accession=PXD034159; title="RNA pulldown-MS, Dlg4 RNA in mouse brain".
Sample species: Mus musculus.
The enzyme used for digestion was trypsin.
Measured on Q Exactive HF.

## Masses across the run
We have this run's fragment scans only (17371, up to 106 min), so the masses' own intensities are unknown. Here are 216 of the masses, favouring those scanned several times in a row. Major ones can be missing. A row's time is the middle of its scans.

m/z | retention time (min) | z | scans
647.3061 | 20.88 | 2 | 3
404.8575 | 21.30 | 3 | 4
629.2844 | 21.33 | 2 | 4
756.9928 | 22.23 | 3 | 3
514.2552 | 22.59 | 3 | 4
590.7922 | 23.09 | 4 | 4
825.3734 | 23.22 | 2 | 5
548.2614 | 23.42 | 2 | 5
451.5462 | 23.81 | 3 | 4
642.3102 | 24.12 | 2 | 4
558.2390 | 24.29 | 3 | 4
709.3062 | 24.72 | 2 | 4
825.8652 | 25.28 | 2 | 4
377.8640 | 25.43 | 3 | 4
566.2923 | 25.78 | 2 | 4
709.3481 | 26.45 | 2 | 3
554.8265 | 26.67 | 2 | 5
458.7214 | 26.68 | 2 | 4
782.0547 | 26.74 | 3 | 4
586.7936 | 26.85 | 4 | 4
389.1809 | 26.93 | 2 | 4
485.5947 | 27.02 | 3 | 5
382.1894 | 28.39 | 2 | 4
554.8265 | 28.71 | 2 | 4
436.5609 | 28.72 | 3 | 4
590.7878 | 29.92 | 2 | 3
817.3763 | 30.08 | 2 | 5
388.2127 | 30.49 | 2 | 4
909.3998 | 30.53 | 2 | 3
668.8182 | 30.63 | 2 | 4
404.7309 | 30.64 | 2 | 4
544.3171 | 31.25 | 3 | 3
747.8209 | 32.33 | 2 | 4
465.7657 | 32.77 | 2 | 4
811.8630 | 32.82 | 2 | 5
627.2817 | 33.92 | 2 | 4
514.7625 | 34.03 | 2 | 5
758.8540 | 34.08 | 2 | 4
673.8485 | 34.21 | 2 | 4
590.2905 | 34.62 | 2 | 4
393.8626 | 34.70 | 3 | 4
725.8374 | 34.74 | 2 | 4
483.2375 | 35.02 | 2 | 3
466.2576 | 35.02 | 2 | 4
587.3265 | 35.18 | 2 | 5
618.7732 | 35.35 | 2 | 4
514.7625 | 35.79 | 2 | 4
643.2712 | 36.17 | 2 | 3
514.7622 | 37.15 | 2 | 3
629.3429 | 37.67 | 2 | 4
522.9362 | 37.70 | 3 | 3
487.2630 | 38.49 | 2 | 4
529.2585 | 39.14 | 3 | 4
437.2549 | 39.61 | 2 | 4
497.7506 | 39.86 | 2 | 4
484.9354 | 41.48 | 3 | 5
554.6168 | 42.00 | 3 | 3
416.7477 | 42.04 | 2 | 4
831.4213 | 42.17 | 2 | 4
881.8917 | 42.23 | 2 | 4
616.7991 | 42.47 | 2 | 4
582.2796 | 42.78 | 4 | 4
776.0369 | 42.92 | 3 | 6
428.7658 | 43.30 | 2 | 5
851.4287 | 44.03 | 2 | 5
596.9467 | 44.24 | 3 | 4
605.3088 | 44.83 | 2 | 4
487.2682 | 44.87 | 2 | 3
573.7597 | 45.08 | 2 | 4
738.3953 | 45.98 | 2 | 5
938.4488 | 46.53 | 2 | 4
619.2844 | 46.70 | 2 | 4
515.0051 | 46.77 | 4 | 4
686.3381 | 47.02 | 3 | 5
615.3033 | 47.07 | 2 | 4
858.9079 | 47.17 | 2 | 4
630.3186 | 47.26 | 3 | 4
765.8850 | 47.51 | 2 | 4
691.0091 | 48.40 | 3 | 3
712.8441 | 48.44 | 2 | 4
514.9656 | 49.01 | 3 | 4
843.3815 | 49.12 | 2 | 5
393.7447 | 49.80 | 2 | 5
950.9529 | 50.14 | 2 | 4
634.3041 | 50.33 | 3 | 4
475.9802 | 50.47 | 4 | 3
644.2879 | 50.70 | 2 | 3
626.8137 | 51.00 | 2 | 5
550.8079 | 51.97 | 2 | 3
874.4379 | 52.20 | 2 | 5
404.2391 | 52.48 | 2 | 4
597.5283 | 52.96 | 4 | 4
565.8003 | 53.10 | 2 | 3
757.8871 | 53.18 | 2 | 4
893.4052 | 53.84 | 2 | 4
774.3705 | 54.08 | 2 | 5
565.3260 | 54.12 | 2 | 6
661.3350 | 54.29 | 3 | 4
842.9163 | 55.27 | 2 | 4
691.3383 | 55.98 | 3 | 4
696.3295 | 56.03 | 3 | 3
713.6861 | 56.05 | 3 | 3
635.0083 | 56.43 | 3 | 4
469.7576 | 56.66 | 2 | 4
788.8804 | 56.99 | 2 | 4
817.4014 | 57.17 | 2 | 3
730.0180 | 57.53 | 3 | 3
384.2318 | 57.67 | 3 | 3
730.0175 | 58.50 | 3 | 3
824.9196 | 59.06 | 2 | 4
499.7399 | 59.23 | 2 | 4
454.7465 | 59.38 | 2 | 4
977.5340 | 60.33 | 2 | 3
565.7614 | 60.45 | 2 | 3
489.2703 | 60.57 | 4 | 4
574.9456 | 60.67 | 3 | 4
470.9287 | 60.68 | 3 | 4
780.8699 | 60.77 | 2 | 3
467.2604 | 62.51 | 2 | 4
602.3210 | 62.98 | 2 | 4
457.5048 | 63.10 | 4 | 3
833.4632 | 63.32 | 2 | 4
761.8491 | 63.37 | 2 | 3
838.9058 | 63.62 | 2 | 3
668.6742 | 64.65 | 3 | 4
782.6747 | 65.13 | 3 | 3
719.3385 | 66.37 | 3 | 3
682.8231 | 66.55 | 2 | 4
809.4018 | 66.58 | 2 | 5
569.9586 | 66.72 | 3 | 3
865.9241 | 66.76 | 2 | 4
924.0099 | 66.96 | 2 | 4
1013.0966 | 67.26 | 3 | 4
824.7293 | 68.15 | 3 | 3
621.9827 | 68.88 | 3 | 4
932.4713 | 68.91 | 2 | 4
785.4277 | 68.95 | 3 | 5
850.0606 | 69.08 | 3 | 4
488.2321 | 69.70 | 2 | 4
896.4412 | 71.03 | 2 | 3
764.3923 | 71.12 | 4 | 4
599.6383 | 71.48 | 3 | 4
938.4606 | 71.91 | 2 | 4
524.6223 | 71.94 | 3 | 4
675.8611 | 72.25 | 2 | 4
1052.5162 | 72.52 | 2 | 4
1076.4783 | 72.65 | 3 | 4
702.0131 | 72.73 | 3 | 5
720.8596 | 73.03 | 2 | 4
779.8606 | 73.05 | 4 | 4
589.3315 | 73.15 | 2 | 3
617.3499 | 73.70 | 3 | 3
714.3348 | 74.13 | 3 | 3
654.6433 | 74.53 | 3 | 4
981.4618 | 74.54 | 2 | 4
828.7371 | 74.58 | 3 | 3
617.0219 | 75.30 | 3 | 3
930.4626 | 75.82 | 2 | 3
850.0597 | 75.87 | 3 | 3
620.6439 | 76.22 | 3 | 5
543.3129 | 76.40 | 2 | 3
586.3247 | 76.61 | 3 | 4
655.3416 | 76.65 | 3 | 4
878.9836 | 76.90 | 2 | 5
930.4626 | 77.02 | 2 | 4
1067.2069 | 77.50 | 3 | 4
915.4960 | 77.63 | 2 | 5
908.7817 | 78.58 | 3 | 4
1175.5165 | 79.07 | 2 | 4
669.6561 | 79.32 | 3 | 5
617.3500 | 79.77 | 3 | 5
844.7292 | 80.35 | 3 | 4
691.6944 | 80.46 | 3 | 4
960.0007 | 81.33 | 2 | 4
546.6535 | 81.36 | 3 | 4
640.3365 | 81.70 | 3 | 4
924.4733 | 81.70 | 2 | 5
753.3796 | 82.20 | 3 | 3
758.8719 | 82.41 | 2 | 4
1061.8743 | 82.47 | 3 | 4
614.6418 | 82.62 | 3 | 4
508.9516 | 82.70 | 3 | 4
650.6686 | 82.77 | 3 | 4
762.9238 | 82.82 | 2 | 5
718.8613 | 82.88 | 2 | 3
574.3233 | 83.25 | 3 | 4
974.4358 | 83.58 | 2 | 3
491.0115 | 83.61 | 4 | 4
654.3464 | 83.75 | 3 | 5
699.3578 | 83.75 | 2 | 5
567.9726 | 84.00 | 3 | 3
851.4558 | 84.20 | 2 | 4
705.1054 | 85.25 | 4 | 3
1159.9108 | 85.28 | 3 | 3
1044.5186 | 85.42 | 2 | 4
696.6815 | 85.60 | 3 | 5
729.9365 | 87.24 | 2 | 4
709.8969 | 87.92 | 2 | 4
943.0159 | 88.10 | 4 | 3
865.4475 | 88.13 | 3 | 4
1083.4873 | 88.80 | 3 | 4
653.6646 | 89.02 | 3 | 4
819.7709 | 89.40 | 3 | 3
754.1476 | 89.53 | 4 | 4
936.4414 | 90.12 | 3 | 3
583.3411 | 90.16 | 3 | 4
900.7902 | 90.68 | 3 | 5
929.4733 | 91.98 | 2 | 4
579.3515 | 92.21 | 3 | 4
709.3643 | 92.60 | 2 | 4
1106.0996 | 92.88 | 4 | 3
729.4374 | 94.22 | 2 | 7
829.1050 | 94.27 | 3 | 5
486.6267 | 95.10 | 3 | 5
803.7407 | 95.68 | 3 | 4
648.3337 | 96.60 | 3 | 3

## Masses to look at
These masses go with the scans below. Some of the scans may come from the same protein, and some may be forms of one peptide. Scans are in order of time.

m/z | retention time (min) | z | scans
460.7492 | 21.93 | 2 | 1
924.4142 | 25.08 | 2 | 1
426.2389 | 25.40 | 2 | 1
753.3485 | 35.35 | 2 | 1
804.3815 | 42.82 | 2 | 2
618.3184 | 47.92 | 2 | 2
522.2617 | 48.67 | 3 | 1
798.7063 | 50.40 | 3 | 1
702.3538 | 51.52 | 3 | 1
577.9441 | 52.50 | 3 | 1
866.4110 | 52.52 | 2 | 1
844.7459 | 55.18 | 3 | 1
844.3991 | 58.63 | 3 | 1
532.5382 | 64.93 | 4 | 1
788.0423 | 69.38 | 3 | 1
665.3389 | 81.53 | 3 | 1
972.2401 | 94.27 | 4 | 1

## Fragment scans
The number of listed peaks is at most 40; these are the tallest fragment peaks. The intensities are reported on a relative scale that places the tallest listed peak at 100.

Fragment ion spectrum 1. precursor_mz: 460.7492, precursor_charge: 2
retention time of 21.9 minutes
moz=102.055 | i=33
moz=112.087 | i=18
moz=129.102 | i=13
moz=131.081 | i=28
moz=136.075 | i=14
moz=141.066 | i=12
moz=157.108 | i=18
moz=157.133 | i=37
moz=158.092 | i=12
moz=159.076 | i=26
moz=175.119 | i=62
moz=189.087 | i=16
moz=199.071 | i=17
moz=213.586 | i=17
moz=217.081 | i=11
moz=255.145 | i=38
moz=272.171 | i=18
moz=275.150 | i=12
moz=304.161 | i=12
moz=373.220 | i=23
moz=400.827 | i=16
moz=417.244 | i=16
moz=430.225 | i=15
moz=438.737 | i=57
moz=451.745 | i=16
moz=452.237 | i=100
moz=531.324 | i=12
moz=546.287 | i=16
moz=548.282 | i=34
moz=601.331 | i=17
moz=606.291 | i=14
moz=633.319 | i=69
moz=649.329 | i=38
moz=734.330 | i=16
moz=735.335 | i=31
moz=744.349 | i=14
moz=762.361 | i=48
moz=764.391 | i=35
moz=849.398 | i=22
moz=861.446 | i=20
Top hit: RYVETPR (prob. 99%)
Source protein: Neurofilament light polypeptide (Nefl, P08551)
What each peak is:
102.055: immonium E
112.087: immonium R-NH3
136.075: immonium Y
157.108: y1-H2O
158.092: y1-NH3
175.119: y1
255.145: y2-NH3
272.171: y2
373.220: y3
451.745: precursor-H2O^2
452.237: precursor-NH3^2
548.282: b4
601.331: y5
649.329: b5
764.391: y6

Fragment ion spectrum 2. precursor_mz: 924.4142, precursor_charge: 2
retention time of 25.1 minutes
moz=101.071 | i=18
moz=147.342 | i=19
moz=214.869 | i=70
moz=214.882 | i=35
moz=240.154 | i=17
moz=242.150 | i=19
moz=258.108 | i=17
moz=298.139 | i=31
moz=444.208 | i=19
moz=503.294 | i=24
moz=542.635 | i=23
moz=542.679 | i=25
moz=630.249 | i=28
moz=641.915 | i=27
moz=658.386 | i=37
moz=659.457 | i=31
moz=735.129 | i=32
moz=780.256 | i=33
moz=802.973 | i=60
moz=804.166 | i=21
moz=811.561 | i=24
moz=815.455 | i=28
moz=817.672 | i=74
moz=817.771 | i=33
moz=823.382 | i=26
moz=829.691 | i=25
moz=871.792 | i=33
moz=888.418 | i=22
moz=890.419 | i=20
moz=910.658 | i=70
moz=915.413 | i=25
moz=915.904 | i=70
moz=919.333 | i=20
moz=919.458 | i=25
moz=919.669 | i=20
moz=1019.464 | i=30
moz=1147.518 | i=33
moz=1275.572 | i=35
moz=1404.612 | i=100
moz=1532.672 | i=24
Top hit: no peptide assigned

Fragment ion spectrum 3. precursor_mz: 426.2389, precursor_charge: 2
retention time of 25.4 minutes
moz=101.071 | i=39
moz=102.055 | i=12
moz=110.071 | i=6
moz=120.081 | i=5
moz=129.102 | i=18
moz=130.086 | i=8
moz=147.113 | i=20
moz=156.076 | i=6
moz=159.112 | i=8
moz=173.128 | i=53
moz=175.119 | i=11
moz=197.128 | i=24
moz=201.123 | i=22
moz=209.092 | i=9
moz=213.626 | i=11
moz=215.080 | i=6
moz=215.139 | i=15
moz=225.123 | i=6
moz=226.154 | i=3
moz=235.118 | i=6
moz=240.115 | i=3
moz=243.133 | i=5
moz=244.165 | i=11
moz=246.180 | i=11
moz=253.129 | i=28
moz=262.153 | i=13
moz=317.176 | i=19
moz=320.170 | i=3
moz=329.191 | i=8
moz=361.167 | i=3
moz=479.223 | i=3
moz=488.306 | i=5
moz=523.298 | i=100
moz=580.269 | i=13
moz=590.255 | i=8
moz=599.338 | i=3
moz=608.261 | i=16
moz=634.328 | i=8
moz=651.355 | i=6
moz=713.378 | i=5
Top hit: SLQPPPGR (prob. 99%)
Source protein: Serine/threonine-protein kinase BRSK1 (Brsk1, Q5RJI5)
What each peak is:
101.071: immonium Q
173.128: a2
175.119: y1
201.123: b2
213.626: y4^2
262.153: y5^2
329.191: y3
634.328: y6-NH3
651.355: y6

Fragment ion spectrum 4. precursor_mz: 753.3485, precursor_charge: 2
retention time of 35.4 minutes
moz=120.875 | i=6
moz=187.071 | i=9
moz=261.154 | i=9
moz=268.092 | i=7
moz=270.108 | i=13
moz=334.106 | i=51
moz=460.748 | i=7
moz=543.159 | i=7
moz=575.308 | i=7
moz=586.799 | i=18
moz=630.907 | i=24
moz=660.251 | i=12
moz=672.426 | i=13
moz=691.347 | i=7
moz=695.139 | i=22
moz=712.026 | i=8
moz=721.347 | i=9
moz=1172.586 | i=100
Top hit: DAM[+15.9949]PSDANLNSINK (prob. 90%)
Source protein: Protein phosphatase 3 catalytic subunit alpha (Ppp3ca, P63328)
What each peak is:
187.071: b2
261.154: y2
270.108: b3-CH4SO
334.106: b3
575.308: y5
586.799: y11^2
721.347: precursor-CH4SO^2
1172.586: y11

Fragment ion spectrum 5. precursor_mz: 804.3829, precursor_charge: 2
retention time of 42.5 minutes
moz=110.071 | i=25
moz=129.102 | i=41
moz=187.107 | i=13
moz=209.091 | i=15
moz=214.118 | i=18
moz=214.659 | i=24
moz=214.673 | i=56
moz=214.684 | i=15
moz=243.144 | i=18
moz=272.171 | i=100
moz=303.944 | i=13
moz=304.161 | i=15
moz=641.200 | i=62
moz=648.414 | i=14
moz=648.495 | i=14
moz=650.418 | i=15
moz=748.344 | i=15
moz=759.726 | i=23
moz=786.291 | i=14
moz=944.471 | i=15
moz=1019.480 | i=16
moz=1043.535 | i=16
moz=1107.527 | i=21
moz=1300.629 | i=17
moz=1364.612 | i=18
Top hit: KENC[+57.0215]KSLDEEDLK (prob. 60%); else other (prob. 40%)
Source protein: Deoxynucleotidyltransferase terminal-interacting protein 2 (Dnttip2, Q8R2M2), if the peptide is right
What each peak is:
129.102: y1-H2O
748.344: y6

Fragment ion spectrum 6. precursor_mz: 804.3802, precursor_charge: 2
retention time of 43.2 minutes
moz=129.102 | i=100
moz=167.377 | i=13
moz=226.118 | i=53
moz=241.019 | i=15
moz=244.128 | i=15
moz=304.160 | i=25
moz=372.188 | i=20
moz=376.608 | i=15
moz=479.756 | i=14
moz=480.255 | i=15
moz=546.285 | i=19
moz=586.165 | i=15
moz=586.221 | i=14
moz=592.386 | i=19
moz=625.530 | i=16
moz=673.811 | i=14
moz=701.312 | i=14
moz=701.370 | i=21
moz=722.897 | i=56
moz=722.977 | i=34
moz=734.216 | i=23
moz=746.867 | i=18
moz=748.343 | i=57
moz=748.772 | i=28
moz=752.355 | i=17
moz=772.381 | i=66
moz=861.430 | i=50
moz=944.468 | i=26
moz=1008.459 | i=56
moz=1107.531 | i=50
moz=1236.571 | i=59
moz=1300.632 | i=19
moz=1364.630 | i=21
Top hit: KENC[+57.0215]KSLDEEDLK (prob. 85%); else other (prob. 15%)
Source protein: Deoxynucleotidyltransferase terminal-interacting protein 2 (Dnttip2, Q8R2M2)
What each peak is:
129.102: y1-H2O
372.188: b3
748.343: y6
861.430: y7
1236.571: y10

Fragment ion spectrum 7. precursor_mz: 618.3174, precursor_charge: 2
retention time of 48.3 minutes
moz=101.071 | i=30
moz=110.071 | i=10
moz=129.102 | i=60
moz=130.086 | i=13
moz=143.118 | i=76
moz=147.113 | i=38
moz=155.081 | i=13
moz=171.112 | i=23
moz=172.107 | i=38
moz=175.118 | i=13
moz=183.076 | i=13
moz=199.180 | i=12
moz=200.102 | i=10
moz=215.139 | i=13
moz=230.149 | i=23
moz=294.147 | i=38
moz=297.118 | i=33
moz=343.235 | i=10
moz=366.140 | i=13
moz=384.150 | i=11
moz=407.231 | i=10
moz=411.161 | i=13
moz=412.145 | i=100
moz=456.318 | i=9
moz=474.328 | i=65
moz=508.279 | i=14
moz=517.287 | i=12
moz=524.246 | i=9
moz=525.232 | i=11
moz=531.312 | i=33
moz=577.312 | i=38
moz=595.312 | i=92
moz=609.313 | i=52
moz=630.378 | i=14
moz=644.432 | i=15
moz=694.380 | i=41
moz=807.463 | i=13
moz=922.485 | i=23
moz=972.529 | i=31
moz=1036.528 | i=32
Top hit: QANDLVSTLM[+15.9949]K (prob. 99%)
Source protein: Unconventional myosin-Ie (Myo1e, E9Q634)
What each peak is:
101.071: a1
129.102: y1-H2O
130.086: y1-NH3
147.113: y1
172.107: a2
183.076: b2-NH3
200.102: b2
215.139: internal TL
230.149: y2-CH4SO
294.147: y2
297.118: b3-NH3
343.235: y3-CH4SO
407.231: y3
411.161: b4-H2O
412.145: b4-NH3
508.279: y4
524.246: b5-H2O
525.232: b5-NH3
531.312: y5-CH4SO
595.312: y5
609.313: precursor-H2O^2
630.378: y6-CH4SO
694.380: y6
807.463: y7
922.485: y8
972.529: y9-CH4SO
1036.528: y9

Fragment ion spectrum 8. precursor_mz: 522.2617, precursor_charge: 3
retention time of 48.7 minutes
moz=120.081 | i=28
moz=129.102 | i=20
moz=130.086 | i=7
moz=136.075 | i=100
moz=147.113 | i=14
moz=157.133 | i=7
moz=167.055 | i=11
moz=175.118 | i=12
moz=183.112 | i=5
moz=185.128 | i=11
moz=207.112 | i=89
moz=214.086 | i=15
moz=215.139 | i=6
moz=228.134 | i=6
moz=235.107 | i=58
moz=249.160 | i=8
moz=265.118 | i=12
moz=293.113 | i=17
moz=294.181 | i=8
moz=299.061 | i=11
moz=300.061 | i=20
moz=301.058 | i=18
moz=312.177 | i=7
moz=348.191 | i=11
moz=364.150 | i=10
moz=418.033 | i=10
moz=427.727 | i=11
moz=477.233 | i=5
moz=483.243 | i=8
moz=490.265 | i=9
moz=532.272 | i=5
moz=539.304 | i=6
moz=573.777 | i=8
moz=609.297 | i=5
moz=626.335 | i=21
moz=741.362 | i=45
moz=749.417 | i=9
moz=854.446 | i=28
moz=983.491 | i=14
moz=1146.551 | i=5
Top hit: IGGEVGRGQDASYAGK (prob. 60%); else other (prob. 40%)
Source protein: Neuronal tyrosine-phosphorylated phosphoinositide-3-kinase adapter 2 (Nyap2, Q8BM65), if the peptide is right
What each peak is:
129.102: y1-H2O
130.086: y1-NH3
136.075: immonium Y
147.113: y1
228.134: b3
427.727: b9^2
854.446: b9

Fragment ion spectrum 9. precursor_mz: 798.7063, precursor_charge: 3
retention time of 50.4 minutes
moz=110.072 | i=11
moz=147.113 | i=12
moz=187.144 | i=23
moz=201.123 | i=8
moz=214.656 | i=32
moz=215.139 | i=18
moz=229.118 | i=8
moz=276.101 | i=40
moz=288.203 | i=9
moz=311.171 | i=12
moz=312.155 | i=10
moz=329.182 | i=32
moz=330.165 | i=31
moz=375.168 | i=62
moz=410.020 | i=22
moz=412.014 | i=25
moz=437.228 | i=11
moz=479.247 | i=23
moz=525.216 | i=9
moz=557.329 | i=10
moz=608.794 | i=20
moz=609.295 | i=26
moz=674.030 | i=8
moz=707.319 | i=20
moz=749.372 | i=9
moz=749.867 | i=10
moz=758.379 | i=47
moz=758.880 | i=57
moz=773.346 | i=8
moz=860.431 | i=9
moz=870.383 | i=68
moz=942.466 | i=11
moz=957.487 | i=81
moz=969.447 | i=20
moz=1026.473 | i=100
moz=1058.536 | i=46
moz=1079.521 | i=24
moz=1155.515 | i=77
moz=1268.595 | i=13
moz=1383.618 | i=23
Top hit: M[+15.9949]QVPTAEEM[+15.9949]SSLTPESSPELAK (prob. 90%)
Source protein: Serine/threonine-protein kinase BRSK1 (Brsk1, Q5RJI5)
What each peak is:
147.113: y1
201.123: y2-NH3
276.101: b2
311.171: b3-CH4SO
375.168: b3
479.247: y9^2
557.329: y5
773.346: b7
860.431: y8
957.487: y9
1058.536: y10

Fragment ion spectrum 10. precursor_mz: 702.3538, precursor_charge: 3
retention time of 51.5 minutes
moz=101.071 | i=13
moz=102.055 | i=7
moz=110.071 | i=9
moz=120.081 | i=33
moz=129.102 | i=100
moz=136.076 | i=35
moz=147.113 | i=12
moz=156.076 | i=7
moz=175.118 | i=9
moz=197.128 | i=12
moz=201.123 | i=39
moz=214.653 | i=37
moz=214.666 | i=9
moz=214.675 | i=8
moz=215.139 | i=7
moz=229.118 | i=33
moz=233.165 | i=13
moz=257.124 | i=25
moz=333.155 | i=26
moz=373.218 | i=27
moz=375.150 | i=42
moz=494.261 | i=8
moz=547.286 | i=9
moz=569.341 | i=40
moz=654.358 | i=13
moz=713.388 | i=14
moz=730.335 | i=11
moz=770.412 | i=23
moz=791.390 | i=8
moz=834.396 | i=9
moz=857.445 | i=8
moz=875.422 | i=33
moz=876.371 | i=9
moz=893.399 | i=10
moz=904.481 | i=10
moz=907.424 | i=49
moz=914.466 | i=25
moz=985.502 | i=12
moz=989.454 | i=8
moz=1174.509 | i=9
Top hit: KSM[+15.9949]EVLSITDAGSGGSPVPTR (prob. 99%)
Source protein: Serine/threonine-protein kinase BRSK1 (Brsk1, Q5RJI5)
What each peak is:
102.055: immonium E
175.118: y1
373.218: y3
494.261: b9-H2O^2
569.341: y5
713.388: y7
770.412: y8
791.390: b7
857.445: y9
904.481: b8
914.466: y10
985.502: y11

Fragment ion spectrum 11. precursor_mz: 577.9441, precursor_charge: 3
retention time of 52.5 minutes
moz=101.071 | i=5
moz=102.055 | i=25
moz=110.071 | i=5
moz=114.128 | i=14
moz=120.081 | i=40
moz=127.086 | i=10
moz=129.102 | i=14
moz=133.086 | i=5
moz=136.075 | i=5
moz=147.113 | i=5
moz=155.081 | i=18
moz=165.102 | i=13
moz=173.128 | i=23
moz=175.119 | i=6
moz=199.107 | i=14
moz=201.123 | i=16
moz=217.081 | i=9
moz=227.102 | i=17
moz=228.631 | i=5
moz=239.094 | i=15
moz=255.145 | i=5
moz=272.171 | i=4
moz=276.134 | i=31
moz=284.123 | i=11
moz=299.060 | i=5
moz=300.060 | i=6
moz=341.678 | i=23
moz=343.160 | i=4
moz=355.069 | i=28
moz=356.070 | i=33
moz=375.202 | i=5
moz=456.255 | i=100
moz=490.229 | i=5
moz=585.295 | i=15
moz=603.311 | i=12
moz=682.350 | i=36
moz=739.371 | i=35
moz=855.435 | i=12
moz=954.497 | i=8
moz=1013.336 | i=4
Top hit: FQVDISSSEGPEPSPR (prob. 99%)
Source protein: Serine/threonine-protein kinase BRSK1 (Brsk1, Q5RJI5)
What each peak is:
101.071: immonium Q
102.055: immonium E
120.081: immonium F
127.086: internal GP-CO
155.081: internal GP
173.128: internal IS-CO
175.119: y1
199.107: internal PE-CO
201.123: internal IS
217.081: internal SE
227.102: internal PE
228.631: y4^2
255.145: y2-NH3
272.171: y2
276.134: b2
284.123: internal EGP
341.678: y6^2
343.160: internal QVD
375.202: b3
456.255: y4
490.229: b4
585.295: y5
603.311: b5
682.350: y6
739.371: y7

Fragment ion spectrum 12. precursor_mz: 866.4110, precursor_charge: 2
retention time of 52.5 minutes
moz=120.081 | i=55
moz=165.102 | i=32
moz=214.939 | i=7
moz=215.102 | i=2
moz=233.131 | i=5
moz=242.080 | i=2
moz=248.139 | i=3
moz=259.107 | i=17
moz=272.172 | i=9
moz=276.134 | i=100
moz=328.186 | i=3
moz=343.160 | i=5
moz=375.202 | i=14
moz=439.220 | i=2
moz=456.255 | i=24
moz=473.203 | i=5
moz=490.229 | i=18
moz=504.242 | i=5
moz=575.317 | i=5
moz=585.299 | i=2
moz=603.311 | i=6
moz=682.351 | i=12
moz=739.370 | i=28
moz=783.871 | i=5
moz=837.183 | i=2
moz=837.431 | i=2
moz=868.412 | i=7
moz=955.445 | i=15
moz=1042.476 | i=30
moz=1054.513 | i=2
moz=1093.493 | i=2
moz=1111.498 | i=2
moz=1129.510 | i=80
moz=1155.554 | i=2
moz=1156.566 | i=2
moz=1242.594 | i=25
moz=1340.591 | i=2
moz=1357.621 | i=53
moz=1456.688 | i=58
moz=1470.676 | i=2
Same neutral mass as scan 11, at another charge and at about the same time. The peaks in common include that scan's b3, b4, b5, y2, y4, y5, y6 and y7.
Top hit: FQVDISSSEGPEPSPR (prob. 99%)
Source protein: Serine/threonine-protein kinase BRSK1 (Brsk1, Q5RJI5)
What each peak is:
120.081: immonium F
215.102: internal VD
248.139: a2
259.107: b2-NH3
272.172: y2
276.134: b2
328.186: internal VDI
343.160: internal QVD
375.202: b3
456.255: y4
473.203: b4-NH3
490.229: b4
575.317: a5
585.299: y5
603.311: b5
682.351: y6
739.370: y7
783.871: y15-H2O^2
868.412: y8
955.445: y9
1042.476: y10
1111.498: y11-H2O
1129.510: y11
1242.594: y12
1340.591: y13-NH3
1357.621: y13
1456.688: y14

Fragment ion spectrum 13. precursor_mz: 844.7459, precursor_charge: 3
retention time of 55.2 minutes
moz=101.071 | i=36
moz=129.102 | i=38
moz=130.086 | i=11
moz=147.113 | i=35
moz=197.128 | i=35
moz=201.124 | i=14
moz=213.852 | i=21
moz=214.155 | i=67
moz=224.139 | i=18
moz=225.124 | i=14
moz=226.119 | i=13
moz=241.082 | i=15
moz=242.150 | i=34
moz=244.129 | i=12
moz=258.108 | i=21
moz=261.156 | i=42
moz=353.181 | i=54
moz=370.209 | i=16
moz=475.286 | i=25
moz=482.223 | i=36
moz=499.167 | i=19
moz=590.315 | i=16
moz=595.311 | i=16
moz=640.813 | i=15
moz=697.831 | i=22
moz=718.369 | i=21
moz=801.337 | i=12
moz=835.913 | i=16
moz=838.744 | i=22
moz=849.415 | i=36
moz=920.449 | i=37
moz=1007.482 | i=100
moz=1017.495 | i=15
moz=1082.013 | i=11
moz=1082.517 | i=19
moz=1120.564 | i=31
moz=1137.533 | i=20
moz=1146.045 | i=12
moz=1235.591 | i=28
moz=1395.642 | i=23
Top hit: QLQELEDKQNADISAMQDTINK (prob. 99%)
Source protein: Neurofilament light polypeptide (Nefl, P08551)
What each peak is:
101.071: a1
129.102: y1-H2O
130.086: y1-NH3
147.113: y1
201.124: internal IS
214.155: a2
224.139: b2-H2O
225.124: b2-NH3
242.150: b2
244.129: y2-NH3
258.108: internal QE
261.156: y2
353.181: b3-NH3
370.209: b3
475.286: y4
482.223: b4-NH3
590.315: y5
595.311: b5-NH3
640.813: b11-NH3^2
697.831: b12-H2O^2
718.369: y6
838.744: precursor-H2O^3
849.415: y7
920.449: y8
1007.482: y9
1017.495: y18^2
1082.013: y19^2
1082.517: y19^2 isotope
1120.564: y10
1137.533: y20-NH3^2
1146.045: y20^2
1235.591: y11
1395.642: b12-NH3

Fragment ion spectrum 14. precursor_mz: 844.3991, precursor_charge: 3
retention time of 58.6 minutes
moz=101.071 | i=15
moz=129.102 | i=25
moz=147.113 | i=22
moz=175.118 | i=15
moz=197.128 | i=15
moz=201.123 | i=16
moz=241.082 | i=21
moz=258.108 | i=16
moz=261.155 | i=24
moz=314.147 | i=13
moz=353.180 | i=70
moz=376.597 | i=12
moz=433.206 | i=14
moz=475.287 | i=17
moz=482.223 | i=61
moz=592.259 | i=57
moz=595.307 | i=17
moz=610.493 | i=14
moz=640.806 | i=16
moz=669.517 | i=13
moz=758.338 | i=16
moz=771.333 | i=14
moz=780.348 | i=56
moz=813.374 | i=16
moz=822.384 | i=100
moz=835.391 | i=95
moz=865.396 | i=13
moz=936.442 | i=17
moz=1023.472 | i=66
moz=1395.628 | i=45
Against scan 13, this peptide measures about 1.04 Da lighter. Recurring here: scan 13's y1, y2 and y4.
Top hit: [-17.0265]-QLQELEDKQNADISAM[+15.9949]QDTINK (prob. 99%)
Source protein: Neurofilament light polypeptide (Nefl, P08551)
What each peak is:
101.071: immonium Q
129.102: y1-H2O
147.113: y1
197.128: a2
201.123: internal IS
258.108: internal QE
261.155: y2
314.147: internal QNA
353.180: b3
433.206: y7^2
475.287: y4
482.223: b4
595.307: b5
640.806: b11^2
936.442: y8
1023.472: y9
1395.628: b12

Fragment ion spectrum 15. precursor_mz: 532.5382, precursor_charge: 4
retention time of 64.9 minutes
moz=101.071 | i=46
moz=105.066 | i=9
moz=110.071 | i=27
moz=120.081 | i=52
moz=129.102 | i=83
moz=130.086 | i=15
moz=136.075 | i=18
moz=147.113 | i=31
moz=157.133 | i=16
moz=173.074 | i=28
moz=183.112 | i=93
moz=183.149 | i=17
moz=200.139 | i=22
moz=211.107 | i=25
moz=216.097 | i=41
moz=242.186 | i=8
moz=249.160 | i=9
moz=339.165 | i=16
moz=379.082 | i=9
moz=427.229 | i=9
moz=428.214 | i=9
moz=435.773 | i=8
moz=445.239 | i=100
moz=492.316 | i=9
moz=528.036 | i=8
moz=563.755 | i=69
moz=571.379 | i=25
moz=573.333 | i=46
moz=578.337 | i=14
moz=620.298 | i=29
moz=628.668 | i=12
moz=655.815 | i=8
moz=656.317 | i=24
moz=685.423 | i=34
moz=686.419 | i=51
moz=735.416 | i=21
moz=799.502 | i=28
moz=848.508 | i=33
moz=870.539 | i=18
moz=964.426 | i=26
Top hit: QVQFHQGFGDLAILKPSNK (prob. 90%)
Source protein: Unconventional myosin-Ie (Myo1e, E9Q634)
What each peak is:
101.071: a1
110.071: immonium H
120.081: immonium F
129.102: y1-H2O
130.086: y1-NH3
147.113: y1
200.139: a2
211.107: b2-NH3
242.186: internal LK
339.165: b3-NH3
427.229: y4-H2O
428.214: y4-NH3
435.773: y8^2
445.239: y4
492.316: y9^2
528.036: precursor-H2O^4
563.755: b10-H2O^2
573.333: y5
578.337: y11^2
620.298: b11-H2O^2
655.815: b12-H2O^2
686.419: y6
799.502: y7
870.539: y8

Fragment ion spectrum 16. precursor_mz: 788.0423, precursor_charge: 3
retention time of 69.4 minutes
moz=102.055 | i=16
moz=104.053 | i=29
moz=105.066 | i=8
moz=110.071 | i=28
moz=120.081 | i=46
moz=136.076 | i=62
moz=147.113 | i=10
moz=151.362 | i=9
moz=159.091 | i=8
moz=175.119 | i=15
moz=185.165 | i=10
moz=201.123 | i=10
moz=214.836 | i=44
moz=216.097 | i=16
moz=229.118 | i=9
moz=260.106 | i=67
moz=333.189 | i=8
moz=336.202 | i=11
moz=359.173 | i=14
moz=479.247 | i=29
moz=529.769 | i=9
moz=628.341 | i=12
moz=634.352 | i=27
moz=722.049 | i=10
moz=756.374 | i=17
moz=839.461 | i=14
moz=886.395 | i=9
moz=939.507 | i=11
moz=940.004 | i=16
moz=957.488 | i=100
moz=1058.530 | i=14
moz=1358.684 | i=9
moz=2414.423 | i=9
Against scan 9, the neutral mass is about 31.99 Da lighter. Shared peaks include that scan's y1, y9, y9^2 and y10.
Top hit: MQVPTAEEMSSLTPESSPELAK (prob. 90%)
Source protein: Serine/threonine-protein kinase BRSK1 (Brsk1, Q5RJI5)
What each peak is:
102.055: immonium E
104.053: immonium M
147.113: y1
201.123: y2-NH3
260.106: b2
359.173: b3
479.247: y9^2
529.769: y10^2
886.395: b8
957.488: y9
1058.530: y10

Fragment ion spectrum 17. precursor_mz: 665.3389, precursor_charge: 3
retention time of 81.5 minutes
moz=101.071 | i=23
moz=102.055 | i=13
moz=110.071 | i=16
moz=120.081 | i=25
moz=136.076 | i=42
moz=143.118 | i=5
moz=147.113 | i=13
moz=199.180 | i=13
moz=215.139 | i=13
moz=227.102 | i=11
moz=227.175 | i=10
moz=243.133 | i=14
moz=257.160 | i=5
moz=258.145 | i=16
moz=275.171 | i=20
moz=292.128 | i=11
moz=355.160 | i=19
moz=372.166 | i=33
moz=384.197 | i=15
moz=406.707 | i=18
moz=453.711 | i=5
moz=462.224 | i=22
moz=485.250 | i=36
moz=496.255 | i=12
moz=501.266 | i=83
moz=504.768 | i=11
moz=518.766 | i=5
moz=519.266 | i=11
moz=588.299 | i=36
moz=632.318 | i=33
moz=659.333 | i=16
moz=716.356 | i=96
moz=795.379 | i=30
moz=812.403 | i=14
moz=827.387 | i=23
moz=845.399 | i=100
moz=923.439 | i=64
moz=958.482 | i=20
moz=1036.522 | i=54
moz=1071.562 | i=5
Top hit: SFHIFYQLIEGASPEQK (prob. 99%)
Source protein: Unconventional myosin-Ie (Myo1e, E9Q634)
What each peak is:
101.071: immonium Q
102.055: immonium E
110.071: immonium H
120.081: immonium F
136.076: immonium Y
147.113: y1
199.180: internal LI-CO
215.139: internal IE-CO
227.102: internal PE
227.175: internal LI
243.133: internal IE
257.160: y2-H2O
258.145: y2-NH3
275.171: y2
292.128: internal YQ
355.160: internal PEQ
372.166: b3
453.711: b7-NH3^2
462.224: b7^2
485.250: b4
501.266: y4
518.766: b8^2
588.299: y5
632.318: b5
659.333: y6
716.356: y7
795.379: b6
827.387: y8-H2O
845.399: y8
923.439: b7
958.482: y9
1036.522: b8
1071.562: y10

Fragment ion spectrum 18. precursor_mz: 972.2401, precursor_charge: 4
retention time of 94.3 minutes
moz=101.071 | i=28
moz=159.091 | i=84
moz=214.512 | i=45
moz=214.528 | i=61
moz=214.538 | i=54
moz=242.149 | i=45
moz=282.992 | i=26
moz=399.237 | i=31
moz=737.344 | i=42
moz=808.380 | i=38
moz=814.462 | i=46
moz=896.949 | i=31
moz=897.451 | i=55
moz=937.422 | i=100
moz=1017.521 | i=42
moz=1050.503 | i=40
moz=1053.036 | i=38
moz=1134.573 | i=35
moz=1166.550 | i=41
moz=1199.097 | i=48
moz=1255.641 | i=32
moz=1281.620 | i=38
Top hit: VHEEEIAELQAQIQYAQISVEM[+15.9949]DVSSKPDLSAALK (prob. 90%)
Source protein: Neurofilament light polypeptide (Nefl, P08551)
What each peak is:
101.071: immonium Q
242.149: internal LQ
737.344: b6
808.380: b7
814.462: y8
896.949: y17^2
897.451: y17^2 isotope
937.422: b8
1017.521: y19^2
1050.503: b9
1053.036: y20^2
1134.573: y21^2

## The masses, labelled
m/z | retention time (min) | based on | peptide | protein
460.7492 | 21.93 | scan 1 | RYVETPR | Nefl
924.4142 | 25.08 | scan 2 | unknown | -
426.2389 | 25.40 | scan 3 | SLQPPPGR | Brsk1
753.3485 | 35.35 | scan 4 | DAM[+15.9949]PSDANLNSINK | Ppp3ca
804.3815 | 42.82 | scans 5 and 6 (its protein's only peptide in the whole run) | KENC[+57.0215]KSLDEEDLK | Dnttip2 (rests on one peptide)
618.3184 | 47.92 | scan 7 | QANDLVSTLM[+15.9949]K | Myo1e
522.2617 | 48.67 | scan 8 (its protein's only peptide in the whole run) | IGGEVGRGQDASYAGK (uncertain) | Nyap2, if the peptide is right (rests on one peptide)
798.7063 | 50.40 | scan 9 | M[+15.9949]QVPTAEEM[+15.9949]SSLTPESSPELAK | Brsk1
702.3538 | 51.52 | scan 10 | KSM[+15.9949]EVLSITDAGSGGSPVPTR | Brsk1
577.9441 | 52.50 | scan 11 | FQVDISSSEGPEPSPR | Brsk1
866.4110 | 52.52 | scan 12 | FQVDISSSEGPEPSPR | Brsk1
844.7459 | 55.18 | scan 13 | QLQELEDKQNADISAMQDTINK | Nefl
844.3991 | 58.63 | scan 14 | [-17.0265]-QLQELEDKQNADISAM[+15.9949]QDTINK | Nefl
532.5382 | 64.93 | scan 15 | QVQFHQGFGDLAILKPSNK | Myo1e
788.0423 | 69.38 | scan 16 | MQVPTAEEMSSLTPESSPELAK | Brsk1
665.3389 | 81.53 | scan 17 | SFHIFYQLIEGASPEQK | Myo1e
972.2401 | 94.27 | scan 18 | VHEEEIAELQAQIQYAQISVEM[+15.9949]DVSSKPDLSAALK | Nefl

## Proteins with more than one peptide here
- Scans 1, 13, 14 and 18: 3 peptides of Neurofilament light polypeptide (Nefl, P08551). These scans cover residues 17-23, 226-260 and 333-354 of its 543 residues.
- Scans 3, 9, 10, 11, 12 and 16: 4 peptides of Serine/threonine-protein kinase BRSK1 (Brsk1, Q5RJI5). These scans cover residues 398-418, 571-592, 663-678 and 743-750 of its 778 residues.
- Scans 7, 15 and 17: 3 peptides of Unconventional myosin-Ie (Myo1e, E9Q634). These scans cover residues 208-224, 568-578 and 896-914 of its 1107 residues.